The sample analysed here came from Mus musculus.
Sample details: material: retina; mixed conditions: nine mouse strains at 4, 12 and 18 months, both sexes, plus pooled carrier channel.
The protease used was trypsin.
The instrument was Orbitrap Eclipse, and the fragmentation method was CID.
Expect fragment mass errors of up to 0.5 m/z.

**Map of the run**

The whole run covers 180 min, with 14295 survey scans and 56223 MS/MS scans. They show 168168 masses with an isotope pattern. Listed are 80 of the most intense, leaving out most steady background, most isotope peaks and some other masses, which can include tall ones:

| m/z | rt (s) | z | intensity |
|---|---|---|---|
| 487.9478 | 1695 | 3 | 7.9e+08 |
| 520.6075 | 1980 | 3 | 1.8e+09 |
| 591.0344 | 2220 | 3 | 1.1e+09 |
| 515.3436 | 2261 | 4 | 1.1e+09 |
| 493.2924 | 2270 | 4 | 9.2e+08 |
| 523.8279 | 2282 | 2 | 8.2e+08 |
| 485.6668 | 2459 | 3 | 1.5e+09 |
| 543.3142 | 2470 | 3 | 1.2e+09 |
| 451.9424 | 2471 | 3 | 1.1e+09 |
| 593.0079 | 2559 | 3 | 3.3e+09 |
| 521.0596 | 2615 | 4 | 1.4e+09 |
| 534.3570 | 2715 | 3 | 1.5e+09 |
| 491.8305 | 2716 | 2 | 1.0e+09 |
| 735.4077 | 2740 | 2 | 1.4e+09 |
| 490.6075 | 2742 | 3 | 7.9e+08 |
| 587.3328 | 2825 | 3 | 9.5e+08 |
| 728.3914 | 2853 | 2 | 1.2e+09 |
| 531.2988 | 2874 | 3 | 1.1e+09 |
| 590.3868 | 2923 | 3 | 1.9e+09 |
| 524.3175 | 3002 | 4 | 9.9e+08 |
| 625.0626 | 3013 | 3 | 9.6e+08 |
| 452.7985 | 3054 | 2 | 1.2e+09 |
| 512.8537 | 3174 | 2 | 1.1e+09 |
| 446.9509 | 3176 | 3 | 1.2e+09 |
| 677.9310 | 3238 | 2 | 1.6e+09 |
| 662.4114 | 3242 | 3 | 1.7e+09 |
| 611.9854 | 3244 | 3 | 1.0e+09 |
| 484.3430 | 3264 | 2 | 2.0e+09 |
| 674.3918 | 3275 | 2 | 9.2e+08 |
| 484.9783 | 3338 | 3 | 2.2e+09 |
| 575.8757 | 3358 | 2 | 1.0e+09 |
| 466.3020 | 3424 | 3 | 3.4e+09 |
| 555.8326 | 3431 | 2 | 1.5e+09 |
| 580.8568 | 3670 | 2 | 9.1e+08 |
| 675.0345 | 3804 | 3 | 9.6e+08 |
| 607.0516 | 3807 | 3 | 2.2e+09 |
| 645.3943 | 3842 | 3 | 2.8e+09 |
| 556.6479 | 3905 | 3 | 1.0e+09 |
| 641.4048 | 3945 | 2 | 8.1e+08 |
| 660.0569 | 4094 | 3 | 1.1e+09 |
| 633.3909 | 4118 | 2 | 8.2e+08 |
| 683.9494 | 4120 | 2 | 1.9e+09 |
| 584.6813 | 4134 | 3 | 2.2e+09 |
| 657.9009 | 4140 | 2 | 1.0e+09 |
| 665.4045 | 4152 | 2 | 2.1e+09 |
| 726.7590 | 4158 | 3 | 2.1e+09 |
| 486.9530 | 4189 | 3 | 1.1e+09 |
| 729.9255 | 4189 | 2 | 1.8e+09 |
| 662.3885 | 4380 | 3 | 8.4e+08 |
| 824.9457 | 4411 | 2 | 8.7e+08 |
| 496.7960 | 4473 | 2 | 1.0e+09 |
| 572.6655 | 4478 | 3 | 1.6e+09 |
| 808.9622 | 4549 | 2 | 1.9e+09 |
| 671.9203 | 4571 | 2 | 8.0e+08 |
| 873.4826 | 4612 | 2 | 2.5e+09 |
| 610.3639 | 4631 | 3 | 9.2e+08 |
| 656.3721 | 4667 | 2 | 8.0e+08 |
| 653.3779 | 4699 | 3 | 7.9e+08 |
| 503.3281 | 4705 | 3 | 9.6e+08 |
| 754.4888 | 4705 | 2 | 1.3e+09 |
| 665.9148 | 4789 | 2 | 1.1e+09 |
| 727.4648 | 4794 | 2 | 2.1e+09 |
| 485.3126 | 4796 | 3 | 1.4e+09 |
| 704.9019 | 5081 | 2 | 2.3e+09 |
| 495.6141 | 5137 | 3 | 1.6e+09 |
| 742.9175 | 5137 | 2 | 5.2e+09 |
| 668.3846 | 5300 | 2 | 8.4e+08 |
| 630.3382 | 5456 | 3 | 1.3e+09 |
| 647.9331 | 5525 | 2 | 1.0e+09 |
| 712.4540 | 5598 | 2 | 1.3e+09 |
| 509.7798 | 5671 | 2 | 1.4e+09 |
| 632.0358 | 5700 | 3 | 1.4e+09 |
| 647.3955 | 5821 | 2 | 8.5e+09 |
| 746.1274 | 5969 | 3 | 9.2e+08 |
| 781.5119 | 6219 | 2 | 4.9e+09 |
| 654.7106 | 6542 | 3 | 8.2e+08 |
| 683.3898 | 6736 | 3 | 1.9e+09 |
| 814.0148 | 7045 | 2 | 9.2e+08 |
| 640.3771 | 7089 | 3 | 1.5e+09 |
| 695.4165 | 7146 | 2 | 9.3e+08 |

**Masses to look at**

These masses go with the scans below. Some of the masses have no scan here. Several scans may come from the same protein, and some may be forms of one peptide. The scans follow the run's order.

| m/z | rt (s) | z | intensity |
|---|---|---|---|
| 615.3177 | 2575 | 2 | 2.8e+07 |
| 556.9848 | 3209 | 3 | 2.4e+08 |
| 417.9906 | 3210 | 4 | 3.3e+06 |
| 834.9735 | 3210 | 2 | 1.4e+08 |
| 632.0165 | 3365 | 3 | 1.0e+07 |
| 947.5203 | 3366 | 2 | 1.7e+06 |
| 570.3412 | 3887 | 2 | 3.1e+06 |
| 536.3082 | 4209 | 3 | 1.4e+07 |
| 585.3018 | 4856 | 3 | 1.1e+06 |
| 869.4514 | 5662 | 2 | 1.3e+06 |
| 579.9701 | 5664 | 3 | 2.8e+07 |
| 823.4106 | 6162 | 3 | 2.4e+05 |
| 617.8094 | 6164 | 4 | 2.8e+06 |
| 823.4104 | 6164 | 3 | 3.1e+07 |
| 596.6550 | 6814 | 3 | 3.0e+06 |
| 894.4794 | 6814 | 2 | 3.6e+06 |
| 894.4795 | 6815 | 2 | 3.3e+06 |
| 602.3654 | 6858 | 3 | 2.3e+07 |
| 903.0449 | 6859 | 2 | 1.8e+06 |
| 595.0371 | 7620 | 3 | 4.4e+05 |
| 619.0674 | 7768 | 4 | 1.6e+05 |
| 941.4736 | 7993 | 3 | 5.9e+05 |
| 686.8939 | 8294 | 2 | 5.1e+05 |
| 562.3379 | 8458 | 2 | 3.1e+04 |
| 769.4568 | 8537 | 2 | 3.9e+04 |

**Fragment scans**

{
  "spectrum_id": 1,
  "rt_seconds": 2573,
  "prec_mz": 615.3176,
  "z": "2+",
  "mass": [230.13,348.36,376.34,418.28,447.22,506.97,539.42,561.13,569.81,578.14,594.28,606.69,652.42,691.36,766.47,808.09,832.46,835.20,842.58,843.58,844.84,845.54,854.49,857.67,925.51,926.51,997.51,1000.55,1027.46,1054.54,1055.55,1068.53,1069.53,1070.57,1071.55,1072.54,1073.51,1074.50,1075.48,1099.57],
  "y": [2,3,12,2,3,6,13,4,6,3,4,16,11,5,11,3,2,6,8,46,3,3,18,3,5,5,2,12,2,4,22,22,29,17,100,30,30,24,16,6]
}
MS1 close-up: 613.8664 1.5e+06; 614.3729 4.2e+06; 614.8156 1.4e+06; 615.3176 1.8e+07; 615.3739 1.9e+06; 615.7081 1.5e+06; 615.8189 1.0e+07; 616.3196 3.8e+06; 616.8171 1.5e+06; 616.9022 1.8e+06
Peak annotations: a1 (348.36), b1 (376.34), y3-NH3 (447.22), b2 (539.42), y4 (578.14), precursor-H2O++ (606.69), b3 (652.42), y5 (691.36), b4 (766.47), y6 (854.49), b5 (926.51), b6 (1055.55)
Possible identities:
#1 [+304.2071]-AYLNC[+57.0215]ER, 0.99
Protein: Rod cGMP-specific 3',5'-cyclic phosphodiesterase subunit beta (Pde6b, P23440)

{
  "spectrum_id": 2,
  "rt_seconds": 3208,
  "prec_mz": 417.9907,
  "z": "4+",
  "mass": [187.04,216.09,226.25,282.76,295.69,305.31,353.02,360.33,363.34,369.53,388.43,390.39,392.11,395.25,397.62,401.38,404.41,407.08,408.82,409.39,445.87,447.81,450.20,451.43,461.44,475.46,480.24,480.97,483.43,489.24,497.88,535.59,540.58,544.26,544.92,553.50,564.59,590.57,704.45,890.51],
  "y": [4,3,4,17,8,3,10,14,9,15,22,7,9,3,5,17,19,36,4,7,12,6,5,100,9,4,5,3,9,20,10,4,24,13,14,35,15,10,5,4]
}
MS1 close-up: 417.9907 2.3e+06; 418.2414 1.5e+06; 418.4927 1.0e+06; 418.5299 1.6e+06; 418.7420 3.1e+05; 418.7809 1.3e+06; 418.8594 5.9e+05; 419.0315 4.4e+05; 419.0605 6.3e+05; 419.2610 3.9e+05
Peak annotations: y1++ (226.25), y2++ (282.76), b4++ (353.02), b5++ (388.43), y4++ (390.39), b1 (404.41), b6++ (445.87), y5++ (447.81), y1 (451.43), b2 (461.44), y6++ (483.43), b7++ (489.24), y7++ (540.58), b8++ (553.50), y2 (564.59), b3 (590.57), b4 (704.45), b6 (890.51)
Possible identities:
#1 [+304.2071]-VGENADSQIK[+304.2071], 0.99
Protein: Histone H1.0 (H1-0, P10922)

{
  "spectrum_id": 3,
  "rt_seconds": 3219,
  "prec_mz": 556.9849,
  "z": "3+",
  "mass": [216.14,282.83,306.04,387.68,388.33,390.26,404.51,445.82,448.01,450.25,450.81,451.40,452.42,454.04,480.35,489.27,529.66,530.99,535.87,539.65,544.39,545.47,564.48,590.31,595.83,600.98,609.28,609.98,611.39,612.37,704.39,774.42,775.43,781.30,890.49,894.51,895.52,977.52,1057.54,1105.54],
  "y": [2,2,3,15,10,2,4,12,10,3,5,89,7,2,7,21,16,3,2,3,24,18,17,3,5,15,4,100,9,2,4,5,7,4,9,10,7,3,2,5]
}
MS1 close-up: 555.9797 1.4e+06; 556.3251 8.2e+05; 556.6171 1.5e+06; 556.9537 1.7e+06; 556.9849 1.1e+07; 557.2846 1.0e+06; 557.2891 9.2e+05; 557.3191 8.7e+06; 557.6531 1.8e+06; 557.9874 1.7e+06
The same neutral mass as scan 2, in a different charge state and at about the same time. Shared peaks include scan 2's b6, b6++, b7++, y1, y2, y2++, y4++ and y5++.
Peak annotations: y2++ (282.83), b5++ (388.33), y4++ (390.26), b6++ (445.82), y5++ (448.01), y1 (451.40), y1 13C (452.42), b7-H2O++ (480.35), b7++ (489.27), b8-H2O++ (544.39), y2 (564.48), b3 (590.31), y8-H2O++ (595.83), b9-H2O++ (600.98), b9++ (609.98), b4 (704.39), b5 (775.43), b6 (890.49), y5 (894.51), y5 13C (895.52), b7 (977.52), b8 (1105.54)
Possible identities:
#1 [+304.2071]-VGENADSQIK[+304.2071], 0.99
Protein: Histone H1.0 (H1-0, P10922)

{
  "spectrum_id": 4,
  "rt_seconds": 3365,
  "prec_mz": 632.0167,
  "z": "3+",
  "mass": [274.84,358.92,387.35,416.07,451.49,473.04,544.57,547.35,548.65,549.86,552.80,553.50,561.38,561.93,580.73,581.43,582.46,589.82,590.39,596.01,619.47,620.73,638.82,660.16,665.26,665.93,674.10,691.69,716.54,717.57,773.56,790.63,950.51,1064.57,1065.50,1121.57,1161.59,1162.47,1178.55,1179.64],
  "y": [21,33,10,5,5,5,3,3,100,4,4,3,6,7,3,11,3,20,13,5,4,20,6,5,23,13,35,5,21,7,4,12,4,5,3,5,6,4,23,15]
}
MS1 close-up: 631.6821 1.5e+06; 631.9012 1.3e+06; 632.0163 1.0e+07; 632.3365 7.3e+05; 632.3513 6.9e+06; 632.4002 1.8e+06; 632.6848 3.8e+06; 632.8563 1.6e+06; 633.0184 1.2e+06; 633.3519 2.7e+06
Peak annotations: y2++ (274.84), y4++ (358.92), y5++ (387.35), y6++ (416.07), y1 (451.49), y7++ (473.04), y2 (548.65), b8++ (561.38), b9++ (589.82), y3 (619.47), b11-H2O++ (665.26), b11++ (674.10), b4 (691.69), y4 (716.54), y5 (773.56), b5 (790.63), b6 (950.51), b7 (1064.57), b7 13C (1065.50), b8 (1121.57), b9 (1178.55), b9 13C (1179.64)
Possible identities:
#1 [+304.2071]-VGTEVC[+57.0215]NGGPAPK[+304.2071], 0.99
Protein: Rod cGMP-specific 3',5'-cyclic phosphodiesterase subunit beta (Pde6b, P23440)

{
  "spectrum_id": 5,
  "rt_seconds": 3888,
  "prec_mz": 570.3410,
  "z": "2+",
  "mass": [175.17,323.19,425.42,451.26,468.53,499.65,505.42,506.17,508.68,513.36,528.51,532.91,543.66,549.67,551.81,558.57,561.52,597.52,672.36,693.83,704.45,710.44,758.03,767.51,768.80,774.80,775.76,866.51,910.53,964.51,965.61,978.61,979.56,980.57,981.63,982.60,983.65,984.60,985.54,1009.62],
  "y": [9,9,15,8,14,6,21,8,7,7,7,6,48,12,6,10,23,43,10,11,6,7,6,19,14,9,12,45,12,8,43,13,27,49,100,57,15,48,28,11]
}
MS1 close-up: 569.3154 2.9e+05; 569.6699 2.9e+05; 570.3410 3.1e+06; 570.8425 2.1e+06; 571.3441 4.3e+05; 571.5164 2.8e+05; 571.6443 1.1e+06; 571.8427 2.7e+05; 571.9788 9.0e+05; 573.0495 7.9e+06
Peak annotations: y1 (175.17), b1 (468.53), y5 (543.66), precursor-H2O++ (561.52), b2 (597.52), y6 (672.36), b3 (710.44), b4 (767.51), b5 (866.51), b6 (965.61)
Possible identities:
#1 [+304.2071]-YELGVVR, 0.99
Protein: Rod cGMP-specific 3',5'-cyclic phosphodiesterase subunit beta (Pde6b, P23440)

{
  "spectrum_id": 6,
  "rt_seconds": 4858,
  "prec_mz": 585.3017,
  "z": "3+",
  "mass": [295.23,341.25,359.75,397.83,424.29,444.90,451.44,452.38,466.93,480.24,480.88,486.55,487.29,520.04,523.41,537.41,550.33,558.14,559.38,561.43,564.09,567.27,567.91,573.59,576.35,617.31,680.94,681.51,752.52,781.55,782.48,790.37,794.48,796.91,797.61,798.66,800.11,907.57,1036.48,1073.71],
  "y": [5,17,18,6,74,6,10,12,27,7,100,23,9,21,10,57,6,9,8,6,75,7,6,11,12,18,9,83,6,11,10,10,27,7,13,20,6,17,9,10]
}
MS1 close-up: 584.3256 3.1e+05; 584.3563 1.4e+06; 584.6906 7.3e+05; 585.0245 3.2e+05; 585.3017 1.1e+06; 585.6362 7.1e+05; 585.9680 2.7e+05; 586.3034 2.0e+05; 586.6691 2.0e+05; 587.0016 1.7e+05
Peak annotations: b2++ (295.23), y5++ (341.25), b3++ (359.75), y6++ (397.83), a1 or b4++ (424.29), b1 (452.38), b5++ (480.88), b6++ (537.41), a2 (561.43), y4-NH3 (567.27), y5 (681.51), b10-H2O++ (781.55), b10++ (790.37), y6 (794.48), y7 (907.57), y8 (1036.48), b6 (1073.71)
Possible identities:
#1 [+304.2071]-FHEEILPM[+15.9949]FDR, 0.99
Protein: Rod cGMP-specific 3',5'-cyclic phosphodiesterase subunit beta (Pde6b, P23440)

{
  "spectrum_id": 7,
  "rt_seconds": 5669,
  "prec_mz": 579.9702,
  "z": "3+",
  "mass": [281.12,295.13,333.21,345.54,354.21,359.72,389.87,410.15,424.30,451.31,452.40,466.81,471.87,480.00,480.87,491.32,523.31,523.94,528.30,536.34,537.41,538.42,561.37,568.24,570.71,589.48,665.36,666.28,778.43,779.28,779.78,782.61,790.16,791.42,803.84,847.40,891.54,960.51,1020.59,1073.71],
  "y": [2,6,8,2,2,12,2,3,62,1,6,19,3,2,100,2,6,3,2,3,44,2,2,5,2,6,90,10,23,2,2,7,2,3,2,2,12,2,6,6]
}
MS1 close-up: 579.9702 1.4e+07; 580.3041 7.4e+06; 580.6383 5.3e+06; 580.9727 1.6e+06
Relative to scan 6, this peptide measures about 15.99 Da lighter. The peaks in common include scan 6's b1, b3++, b5++, b6 and b6++. Shifted by that mass, divided by the ion's charge: scan 6's b10++ to 782.61, y5 to 665.36, y5++ to 333.21, y6 to 778.43, y7 to 891.54.
Peak annotations: y5++ (333.21), b3++ (359.72), a1 or b4++ (424.30), b1 (452.40), b5-H2O++ (471.87), b5++ (480.87), b6++ (537.41), a2 (561.37), y4 (568.24), b2 (589.48), y5 (665.36), y5 13C (666.28), y6 (778.43), y6 13C (779.28), b10++ (782.61), b4 (847.40), y7 (891.54), b5 (960.51), y8 (1020.59), b6 (1073.71)
Possible identities:
#1 [+304.2071]-FHEEILPMFDR, 0.99
Protein: Rod cGMP-specific 3',5'-cyclic phosphodiesterase subunit beta (Pde6b, P23440)

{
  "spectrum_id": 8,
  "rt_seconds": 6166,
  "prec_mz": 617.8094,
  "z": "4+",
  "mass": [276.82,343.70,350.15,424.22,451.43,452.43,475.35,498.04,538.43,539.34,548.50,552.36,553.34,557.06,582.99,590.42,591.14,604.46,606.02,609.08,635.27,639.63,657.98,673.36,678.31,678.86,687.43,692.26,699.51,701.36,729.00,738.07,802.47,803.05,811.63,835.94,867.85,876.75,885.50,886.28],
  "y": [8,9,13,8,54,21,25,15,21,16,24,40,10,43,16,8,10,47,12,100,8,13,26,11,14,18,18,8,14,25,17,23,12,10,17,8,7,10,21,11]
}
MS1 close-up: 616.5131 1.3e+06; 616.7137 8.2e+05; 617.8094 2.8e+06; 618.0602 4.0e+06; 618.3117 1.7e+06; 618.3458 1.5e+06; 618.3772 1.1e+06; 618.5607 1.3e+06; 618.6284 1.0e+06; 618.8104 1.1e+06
Peak annotations: y2++ (276.82), y1 (451.43), y1 13C (452.43), y2 (552.36), y2 13C (553.34), b8-H2O++ (582.99), b3 (590.42), b4 or y9++ (687.43), y3 (699.51), y10++ (738.07), y11++ (811.63), b12++ (835.94), b13++ (885.50)
Possible identities:
#1 [+304.2071]-LDGPC[+57.0215]FTSEDEDVFTK[+304.2071], 0.90
Protein: Rod cGMP-specific 3',5'-cyclic phosphodiesterase subunit beta (Pde6b, P23440)

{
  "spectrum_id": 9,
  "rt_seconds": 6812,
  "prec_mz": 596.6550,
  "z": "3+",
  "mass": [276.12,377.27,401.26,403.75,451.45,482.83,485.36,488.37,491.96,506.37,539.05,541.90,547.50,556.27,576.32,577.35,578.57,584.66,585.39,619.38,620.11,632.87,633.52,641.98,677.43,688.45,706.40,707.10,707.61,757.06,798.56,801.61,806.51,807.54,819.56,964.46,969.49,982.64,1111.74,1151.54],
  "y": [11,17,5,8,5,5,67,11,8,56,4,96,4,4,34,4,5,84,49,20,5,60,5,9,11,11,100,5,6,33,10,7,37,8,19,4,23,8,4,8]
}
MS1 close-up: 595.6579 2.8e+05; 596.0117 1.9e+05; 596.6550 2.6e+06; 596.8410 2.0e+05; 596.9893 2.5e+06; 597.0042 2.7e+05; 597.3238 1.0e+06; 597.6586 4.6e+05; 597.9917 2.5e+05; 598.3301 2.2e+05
Peak annotations: y2 (276.12), y3 (377.27), y7-H2O++ (401.26), b4++ (403.75), y8-H2O++ (482.83), b5++ (485.36), y4-H2O (488.37), y8++ (491.96), y4 (506.37), b6++ (541.90), y9-H2O++ (547.50), y9++ (556.27), b7-H2O++ (576.32), b2 (578.57), b7++ (585.39), y5 (619.38), b8-H2O++ (632.87), b8++ (641.98), b3 (677.43), y6-H2O (688.45), y6 or b9++ (706.40), b10++ (757.06), b11-H2O++ (798.56), b4 (806.51), y7 (819.56), y8-H2O (964.46), b5 (969.49), y8 (982.64), y9 (1111.74)
Possible identities:
#1 [+304.2071]-SWVEYLSLETTR, 0.99
Protein: Rod cGMP-specific 3',5'-cyclic phosphodiesterase subunit beta (Pde6b, P23440)

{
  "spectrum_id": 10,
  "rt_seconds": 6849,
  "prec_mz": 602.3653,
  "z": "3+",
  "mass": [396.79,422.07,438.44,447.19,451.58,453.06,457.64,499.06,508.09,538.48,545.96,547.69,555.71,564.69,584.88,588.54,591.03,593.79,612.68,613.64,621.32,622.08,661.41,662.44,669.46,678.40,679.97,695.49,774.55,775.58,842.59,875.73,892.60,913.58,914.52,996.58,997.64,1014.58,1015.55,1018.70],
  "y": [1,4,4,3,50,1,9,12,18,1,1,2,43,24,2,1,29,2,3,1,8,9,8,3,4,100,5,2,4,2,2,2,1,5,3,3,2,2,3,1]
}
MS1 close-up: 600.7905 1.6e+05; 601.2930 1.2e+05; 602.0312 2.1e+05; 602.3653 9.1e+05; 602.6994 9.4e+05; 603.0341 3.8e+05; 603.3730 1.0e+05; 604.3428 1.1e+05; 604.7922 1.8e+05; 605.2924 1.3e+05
Peak annotations: y5++ (447.19), y1 (451.58), b5++ (457.64), b6-H2O++ (499.06), b6++ (508.09), y7++ or b7-H2O++ (555.71), b7++ or y2 (564.69), b8++ (621.32), b3 (695.49), y4-NH3 (774.55), y4-NH3 13C (775.58), y5 (892.60), b5 (913.58), b5 13C (914.52), b6-H2O (996.58), b6-H2O 13C (997.64), b6 (1014.58)
Possible identities:
#1 [+304.2071]-YLNFATLNLK[+304.2071], 0.99
Protein: Rod cGMP-specific 3',5'-cyclic phosphodiesterase subunit beta (Pde6b, P23440)

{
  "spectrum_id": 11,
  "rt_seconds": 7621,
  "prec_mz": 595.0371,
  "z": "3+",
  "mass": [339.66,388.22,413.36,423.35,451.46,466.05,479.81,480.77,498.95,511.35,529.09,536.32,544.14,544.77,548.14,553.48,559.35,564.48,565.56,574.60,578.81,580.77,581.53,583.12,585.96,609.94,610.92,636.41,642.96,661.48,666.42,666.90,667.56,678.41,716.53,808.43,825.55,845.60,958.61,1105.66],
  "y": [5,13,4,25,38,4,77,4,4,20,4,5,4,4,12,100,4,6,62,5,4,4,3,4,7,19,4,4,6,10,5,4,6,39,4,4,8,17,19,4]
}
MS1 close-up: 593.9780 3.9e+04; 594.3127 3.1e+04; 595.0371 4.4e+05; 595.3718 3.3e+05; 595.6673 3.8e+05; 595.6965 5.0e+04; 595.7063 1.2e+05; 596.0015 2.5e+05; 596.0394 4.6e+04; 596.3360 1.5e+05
Peak annotations: y4++ (413.36), b5++ (423.35), y1 (451.46), b6++ (479.81), b7++ (553.48), y2 (565.56), b8++ (609.94), y3-NH3 (661.48), b9++ (666.90), y3 (678.41), b4 (716.53), y4 (825.55), b5 (845.60), b6 (958.61), b7 (1105.66)
Possible identities:
#1 [+304.2071]-GILQELFLNK[+304.2071], 0.99
Protein: Serine/threonine-protein phosphatase 1 regulatory subunit 10 (Ppp1r10, Q80W00)

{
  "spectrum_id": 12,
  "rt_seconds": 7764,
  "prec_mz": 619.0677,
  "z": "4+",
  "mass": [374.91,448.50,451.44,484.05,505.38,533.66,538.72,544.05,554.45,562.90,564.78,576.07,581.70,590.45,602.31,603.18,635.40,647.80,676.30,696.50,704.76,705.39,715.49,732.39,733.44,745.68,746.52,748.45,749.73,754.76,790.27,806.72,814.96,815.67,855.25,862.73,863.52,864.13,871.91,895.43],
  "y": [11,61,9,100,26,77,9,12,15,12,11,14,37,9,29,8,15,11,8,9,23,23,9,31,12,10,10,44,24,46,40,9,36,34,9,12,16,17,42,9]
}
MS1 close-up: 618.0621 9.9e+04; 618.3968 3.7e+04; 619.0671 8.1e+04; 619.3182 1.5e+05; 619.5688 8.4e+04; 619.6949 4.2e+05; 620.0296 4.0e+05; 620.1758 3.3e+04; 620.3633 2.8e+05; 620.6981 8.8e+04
Peak annotations: y5 (505.38), y6-NH3 (602.31), y6-NH3 13C (603.18), b4 (635.40), y12++ (647.80), y7 (732.39), y7 13C (733.44), b5 (748.45), b12++ (749.73), y14++ (754.76), y15++ (790.27), b13++ (814.96), y16++ (863.52), b14++ (871.91)
Possible identities:
#1 [+304.2071]-GDSALFAVNGFNMLINGGSER, 0.99
Protein: Microtubule-associated protein 1B (Map1b, P14873)

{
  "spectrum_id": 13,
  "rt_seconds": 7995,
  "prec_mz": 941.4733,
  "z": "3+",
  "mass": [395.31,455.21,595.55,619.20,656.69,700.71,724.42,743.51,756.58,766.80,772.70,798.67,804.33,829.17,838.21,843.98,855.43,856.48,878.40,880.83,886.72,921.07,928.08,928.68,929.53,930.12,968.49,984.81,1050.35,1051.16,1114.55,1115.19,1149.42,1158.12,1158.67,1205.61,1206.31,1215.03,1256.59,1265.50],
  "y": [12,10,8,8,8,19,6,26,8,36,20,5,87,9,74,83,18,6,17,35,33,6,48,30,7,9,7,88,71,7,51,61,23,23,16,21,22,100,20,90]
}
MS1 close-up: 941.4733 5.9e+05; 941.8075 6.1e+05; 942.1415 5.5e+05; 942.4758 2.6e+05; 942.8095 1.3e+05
Peak annotations: y3 (395.31), b3++ (455.21), y5 (595.55), y6 (724.42), b8++ (756.58), y7 (855.43), y7 13C (856.48), b10++ (878.40), b11++ (928.08), y8 (968.49), b12++ (984.81), b13++ (1050.35), b14++ (1114.55), b15-H2O++ or b15-NH3++ (1149.42), b15++ (1158.12), b16-H2O++ (1205.61), b16++ (1215.03), b17-NH3++ or b17-H2O++ (1256.59), b17++ (1265.50)
Possible identities:
#1 [+304.2071]-DGK[+304.2071]PFDDQDEVLMESLTQF, 0.99
Protein: Rod cGMP-specific 3',5'-cyclic phosphodiesterase subunit beta (Pde6b, P23440)

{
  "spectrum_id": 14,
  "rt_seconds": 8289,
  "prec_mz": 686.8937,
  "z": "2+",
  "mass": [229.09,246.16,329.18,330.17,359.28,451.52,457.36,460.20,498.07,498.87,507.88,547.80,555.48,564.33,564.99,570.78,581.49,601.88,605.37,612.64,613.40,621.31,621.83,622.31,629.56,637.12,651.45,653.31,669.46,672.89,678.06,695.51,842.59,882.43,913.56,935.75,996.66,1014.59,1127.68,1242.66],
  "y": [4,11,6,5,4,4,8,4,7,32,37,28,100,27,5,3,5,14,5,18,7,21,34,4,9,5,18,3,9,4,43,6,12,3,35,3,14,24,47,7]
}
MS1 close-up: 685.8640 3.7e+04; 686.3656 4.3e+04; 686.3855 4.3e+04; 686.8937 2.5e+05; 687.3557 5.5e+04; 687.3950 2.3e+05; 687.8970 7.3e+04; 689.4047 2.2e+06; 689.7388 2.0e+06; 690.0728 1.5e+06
Compared with scan 10, this peptide measures about 432.30 Da lighter. The peaks in common include scan 10's b3, b5 and b6. Shifted by that mass: that scan's y5 to 460.20 (y4 here).
Peak annotations: y2-NH3 (229.09), y2 (246.16), y3 (359.28), y4 (460.20), b2-NH3 (564.33), b2 (581.49), precursor-H2O++ (678.06), b3 (695.51), b4 (842.59), b5 (913.56), b6-H2O (996.66), b6 (1014.59), b7 (1127.68)
Possible identities:
#1 [+304.2071]-YLNFATLNL, 0.99
Protein: Rod cGMP-specific 3',5'-cyclic phosphodiesterase subunit beta (Pde6b, P23440)

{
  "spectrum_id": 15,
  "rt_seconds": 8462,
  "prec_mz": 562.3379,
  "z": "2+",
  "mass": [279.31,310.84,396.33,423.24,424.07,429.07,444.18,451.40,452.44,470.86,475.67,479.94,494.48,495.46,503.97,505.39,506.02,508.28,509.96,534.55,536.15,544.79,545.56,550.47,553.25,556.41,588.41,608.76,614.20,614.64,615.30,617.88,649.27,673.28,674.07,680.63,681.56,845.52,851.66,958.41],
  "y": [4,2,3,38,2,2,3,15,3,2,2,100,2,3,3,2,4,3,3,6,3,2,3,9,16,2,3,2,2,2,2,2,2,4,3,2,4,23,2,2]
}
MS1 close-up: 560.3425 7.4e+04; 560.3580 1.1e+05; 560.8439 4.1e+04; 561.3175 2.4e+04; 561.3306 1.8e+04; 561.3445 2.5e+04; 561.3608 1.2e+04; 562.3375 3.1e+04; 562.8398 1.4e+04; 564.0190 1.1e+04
Peak annotations: y2 (279.31), y4 (536.15), precursor-H2O++ (553.25), b3 (588.41), b5 (845.52)
Possible identities:
#1 [+304.2071]-GILQELF, 0.40
Protein: Serine/threonine-protein phosphatase 1 regulatory subunit 10 (Ppp1r10, Q80W00), if the peptide is right

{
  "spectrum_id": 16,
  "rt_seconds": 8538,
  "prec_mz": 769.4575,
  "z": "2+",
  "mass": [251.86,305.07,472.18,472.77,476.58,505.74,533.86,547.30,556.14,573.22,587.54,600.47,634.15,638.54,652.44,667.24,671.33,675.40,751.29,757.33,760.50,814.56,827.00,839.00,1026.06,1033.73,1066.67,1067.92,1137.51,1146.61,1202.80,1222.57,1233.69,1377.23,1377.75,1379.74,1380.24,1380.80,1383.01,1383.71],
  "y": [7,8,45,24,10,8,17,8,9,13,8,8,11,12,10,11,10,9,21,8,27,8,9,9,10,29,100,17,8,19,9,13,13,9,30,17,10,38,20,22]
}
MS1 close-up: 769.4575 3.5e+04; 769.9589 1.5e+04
Peak annotations: y4 (472.18), y5 (587.54), precursor-H2O++ (760.50), y8 (1033.73), b6 (1066.67), b7 (1137.51), y9 (1146.61)
Possible identities:
#1 [+304.2071]-SIWFLDALIR, 0.95
Protein: DNA-directed RNA polymerase I subunit RPA49 (Polr1e, Q8K202)

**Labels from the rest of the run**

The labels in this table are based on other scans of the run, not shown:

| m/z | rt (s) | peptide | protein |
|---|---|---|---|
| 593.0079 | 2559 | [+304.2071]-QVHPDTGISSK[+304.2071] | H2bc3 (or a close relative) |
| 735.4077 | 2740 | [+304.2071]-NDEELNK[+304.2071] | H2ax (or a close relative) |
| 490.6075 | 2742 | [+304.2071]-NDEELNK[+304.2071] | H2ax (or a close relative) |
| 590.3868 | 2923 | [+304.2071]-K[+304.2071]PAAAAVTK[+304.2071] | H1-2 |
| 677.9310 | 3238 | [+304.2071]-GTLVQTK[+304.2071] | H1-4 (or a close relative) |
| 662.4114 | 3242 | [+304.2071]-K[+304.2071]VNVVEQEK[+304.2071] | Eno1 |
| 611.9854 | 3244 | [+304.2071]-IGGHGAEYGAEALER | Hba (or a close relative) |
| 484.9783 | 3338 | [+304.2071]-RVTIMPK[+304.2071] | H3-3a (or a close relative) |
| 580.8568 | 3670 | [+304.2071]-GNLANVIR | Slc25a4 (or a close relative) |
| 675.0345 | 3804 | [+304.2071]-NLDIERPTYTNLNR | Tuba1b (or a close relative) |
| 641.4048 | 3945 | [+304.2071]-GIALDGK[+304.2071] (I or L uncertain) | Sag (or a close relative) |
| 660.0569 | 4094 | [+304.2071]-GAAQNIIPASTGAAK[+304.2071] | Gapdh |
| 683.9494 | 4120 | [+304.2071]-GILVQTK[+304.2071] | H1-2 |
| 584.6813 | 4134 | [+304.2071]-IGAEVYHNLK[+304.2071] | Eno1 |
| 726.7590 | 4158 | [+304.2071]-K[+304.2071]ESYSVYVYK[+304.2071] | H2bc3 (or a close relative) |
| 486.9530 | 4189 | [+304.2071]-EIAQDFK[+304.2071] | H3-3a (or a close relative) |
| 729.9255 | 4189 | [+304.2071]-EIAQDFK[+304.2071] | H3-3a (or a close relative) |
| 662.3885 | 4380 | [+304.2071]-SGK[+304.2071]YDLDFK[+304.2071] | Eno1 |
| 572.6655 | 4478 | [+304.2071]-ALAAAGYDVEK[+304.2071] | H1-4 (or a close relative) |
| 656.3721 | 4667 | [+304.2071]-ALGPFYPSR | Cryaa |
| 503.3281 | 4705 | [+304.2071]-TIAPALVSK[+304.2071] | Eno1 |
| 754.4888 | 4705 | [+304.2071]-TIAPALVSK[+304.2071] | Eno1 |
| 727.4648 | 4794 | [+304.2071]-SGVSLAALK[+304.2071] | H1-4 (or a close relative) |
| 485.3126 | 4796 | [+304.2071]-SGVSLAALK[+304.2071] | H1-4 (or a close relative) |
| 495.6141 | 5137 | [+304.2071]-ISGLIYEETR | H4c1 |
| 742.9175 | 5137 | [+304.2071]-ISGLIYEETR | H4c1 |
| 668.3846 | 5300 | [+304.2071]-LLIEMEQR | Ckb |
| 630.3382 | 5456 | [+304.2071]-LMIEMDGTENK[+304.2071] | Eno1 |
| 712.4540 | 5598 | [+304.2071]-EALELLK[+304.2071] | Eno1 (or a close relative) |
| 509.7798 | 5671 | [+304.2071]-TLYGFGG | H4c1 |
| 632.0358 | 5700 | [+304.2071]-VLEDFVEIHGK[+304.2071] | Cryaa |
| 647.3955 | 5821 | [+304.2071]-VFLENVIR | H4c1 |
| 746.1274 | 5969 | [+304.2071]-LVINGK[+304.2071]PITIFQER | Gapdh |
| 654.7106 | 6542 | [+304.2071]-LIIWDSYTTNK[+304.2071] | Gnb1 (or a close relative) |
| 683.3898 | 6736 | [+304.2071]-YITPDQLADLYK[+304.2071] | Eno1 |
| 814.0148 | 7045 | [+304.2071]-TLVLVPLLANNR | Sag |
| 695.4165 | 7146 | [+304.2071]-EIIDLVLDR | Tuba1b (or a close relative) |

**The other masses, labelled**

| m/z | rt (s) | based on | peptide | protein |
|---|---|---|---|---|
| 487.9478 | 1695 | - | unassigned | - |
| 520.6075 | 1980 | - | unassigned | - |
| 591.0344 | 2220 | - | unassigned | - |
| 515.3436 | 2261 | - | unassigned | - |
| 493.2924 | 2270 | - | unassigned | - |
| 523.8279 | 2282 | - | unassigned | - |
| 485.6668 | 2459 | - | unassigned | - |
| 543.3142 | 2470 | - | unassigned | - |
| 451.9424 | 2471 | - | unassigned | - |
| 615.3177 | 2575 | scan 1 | [+304.2071]-AYLNC[+57.0215]ER | Pde6b |
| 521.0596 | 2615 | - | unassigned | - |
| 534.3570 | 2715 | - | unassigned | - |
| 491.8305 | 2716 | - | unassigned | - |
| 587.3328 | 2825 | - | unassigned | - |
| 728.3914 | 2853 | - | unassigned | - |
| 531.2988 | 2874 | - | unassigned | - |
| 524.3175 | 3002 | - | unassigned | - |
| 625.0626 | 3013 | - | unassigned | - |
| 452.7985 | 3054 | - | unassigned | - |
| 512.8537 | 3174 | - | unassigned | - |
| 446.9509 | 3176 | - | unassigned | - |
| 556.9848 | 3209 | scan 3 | [+304.2071]-VGENADSQIK[+304.2071] | H1-0 |
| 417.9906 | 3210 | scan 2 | [+304.2071]-VGENADSQIK[+304.2071] | H1-0 |
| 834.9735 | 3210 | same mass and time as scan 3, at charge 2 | [+304.2071]-VGENADSQIK[+304.2071] | H1-0 |
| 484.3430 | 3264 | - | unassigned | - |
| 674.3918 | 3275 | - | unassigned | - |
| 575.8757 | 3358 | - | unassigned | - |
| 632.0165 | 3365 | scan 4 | [+304.2071]-VGTEVC[+57.0215]NGGPAPK[+304.2071] | Pde6b |
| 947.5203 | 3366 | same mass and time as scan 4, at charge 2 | [+304.2071]-VGTEVC[+57.0215]NGGPAPK[+304.2071] | Pde6b |
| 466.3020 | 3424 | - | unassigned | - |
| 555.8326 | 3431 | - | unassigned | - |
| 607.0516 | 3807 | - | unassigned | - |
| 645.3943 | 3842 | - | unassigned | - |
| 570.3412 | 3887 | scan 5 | [+304.2071]-YELGVVR | Pde6b |
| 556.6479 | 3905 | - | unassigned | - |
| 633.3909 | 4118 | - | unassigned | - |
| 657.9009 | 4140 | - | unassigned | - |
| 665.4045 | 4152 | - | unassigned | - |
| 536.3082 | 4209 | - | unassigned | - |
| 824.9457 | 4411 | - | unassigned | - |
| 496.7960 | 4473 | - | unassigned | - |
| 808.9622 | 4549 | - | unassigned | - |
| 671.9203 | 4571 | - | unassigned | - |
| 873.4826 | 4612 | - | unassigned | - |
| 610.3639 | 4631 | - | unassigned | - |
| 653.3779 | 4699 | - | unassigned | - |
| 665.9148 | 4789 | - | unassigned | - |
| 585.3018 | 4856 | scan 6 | [+304.2071]-FHEEILPM[+15.9949]FDR | Pde6b |
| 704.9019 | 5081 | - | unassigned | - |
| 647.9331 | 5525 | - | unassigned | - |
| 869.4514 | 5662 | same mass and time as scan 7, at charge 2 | [+304.2071]-FHEEILPMFDR | Pde6b |
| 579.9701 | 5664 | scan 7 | [+304.2071]-FHEEILPMFDR | Pde6b |
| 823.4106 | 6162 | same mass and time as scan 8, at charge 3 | [+304.2071]-LDGPC[+57.0215]FTSEDEDVFTK[+304.2071] | Pde6b |
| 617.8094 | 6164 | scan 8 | [+304.2071]-LDGPC[+57.0215]FTSEDEDVFTK[+304.2071] | Pde6b |
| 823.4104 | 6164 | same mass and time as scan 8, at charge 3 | [+304.2071]-LDGPC[+57.0215]FTSEDEDVFTK[+304.2071] | Pde6b |
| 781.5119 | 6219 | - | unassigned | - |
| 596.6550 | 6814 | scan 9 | [+304.2071]-SWVEYLSLETTR | Pde6b |
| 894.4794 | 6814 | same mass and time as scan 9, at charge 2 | [+304.2071]-SWVEYLSLETTR | Pde6b |
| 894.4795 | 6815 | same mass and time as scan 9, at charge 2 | [+304.2071]-SWVEYLSLETTR | Pde6b |
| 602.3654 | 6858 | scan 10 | [+304.2071]-YLNFATLNLK[+304.2071] | Pde6b |
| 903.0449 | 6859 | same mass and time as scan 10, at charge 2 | [+304.2071]-YLNFATLNLK[+304.2071] | Pde6b |
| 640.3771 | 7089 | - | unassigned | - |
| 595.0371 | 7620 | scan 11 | [+304.2071]-GILQELFLNK[+304.2071] | Ppp1r10 |
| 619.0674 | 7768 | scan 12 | [+304.2071]-GDSALFAVNGFNMLINGGSER | Map1b |
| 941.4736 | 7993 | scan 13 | [+304.2071]-DGK[+304.2071]PFDDQDEVLMESLTQF | Pde6b |
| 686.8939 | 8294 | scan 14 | [+304.2071]-YLNFATLNL | Pde6b |
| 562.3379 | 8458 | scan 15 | [+304.2071]-GILQELF (only a guess) | Ppp1r10, if the peptide is right |
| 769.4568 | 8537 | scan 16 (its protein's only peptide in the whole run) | [+304.2071]-SIWFLDALIR | Polr1e (rests on one peptide) |

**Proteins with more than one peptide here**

- Scans 1, 4, 5, 6, 7, 8, 9, 10, 13 and 14: 9 peptides of Rod cGMP-specific 3',5'-cyclic phosphodiesterase subunit beta (Pde6b, P23440). These scans cover residues 196-221, 266-272, 406-424, 525-531, 694-705, 789-799 and 837-849 of its 856 residues.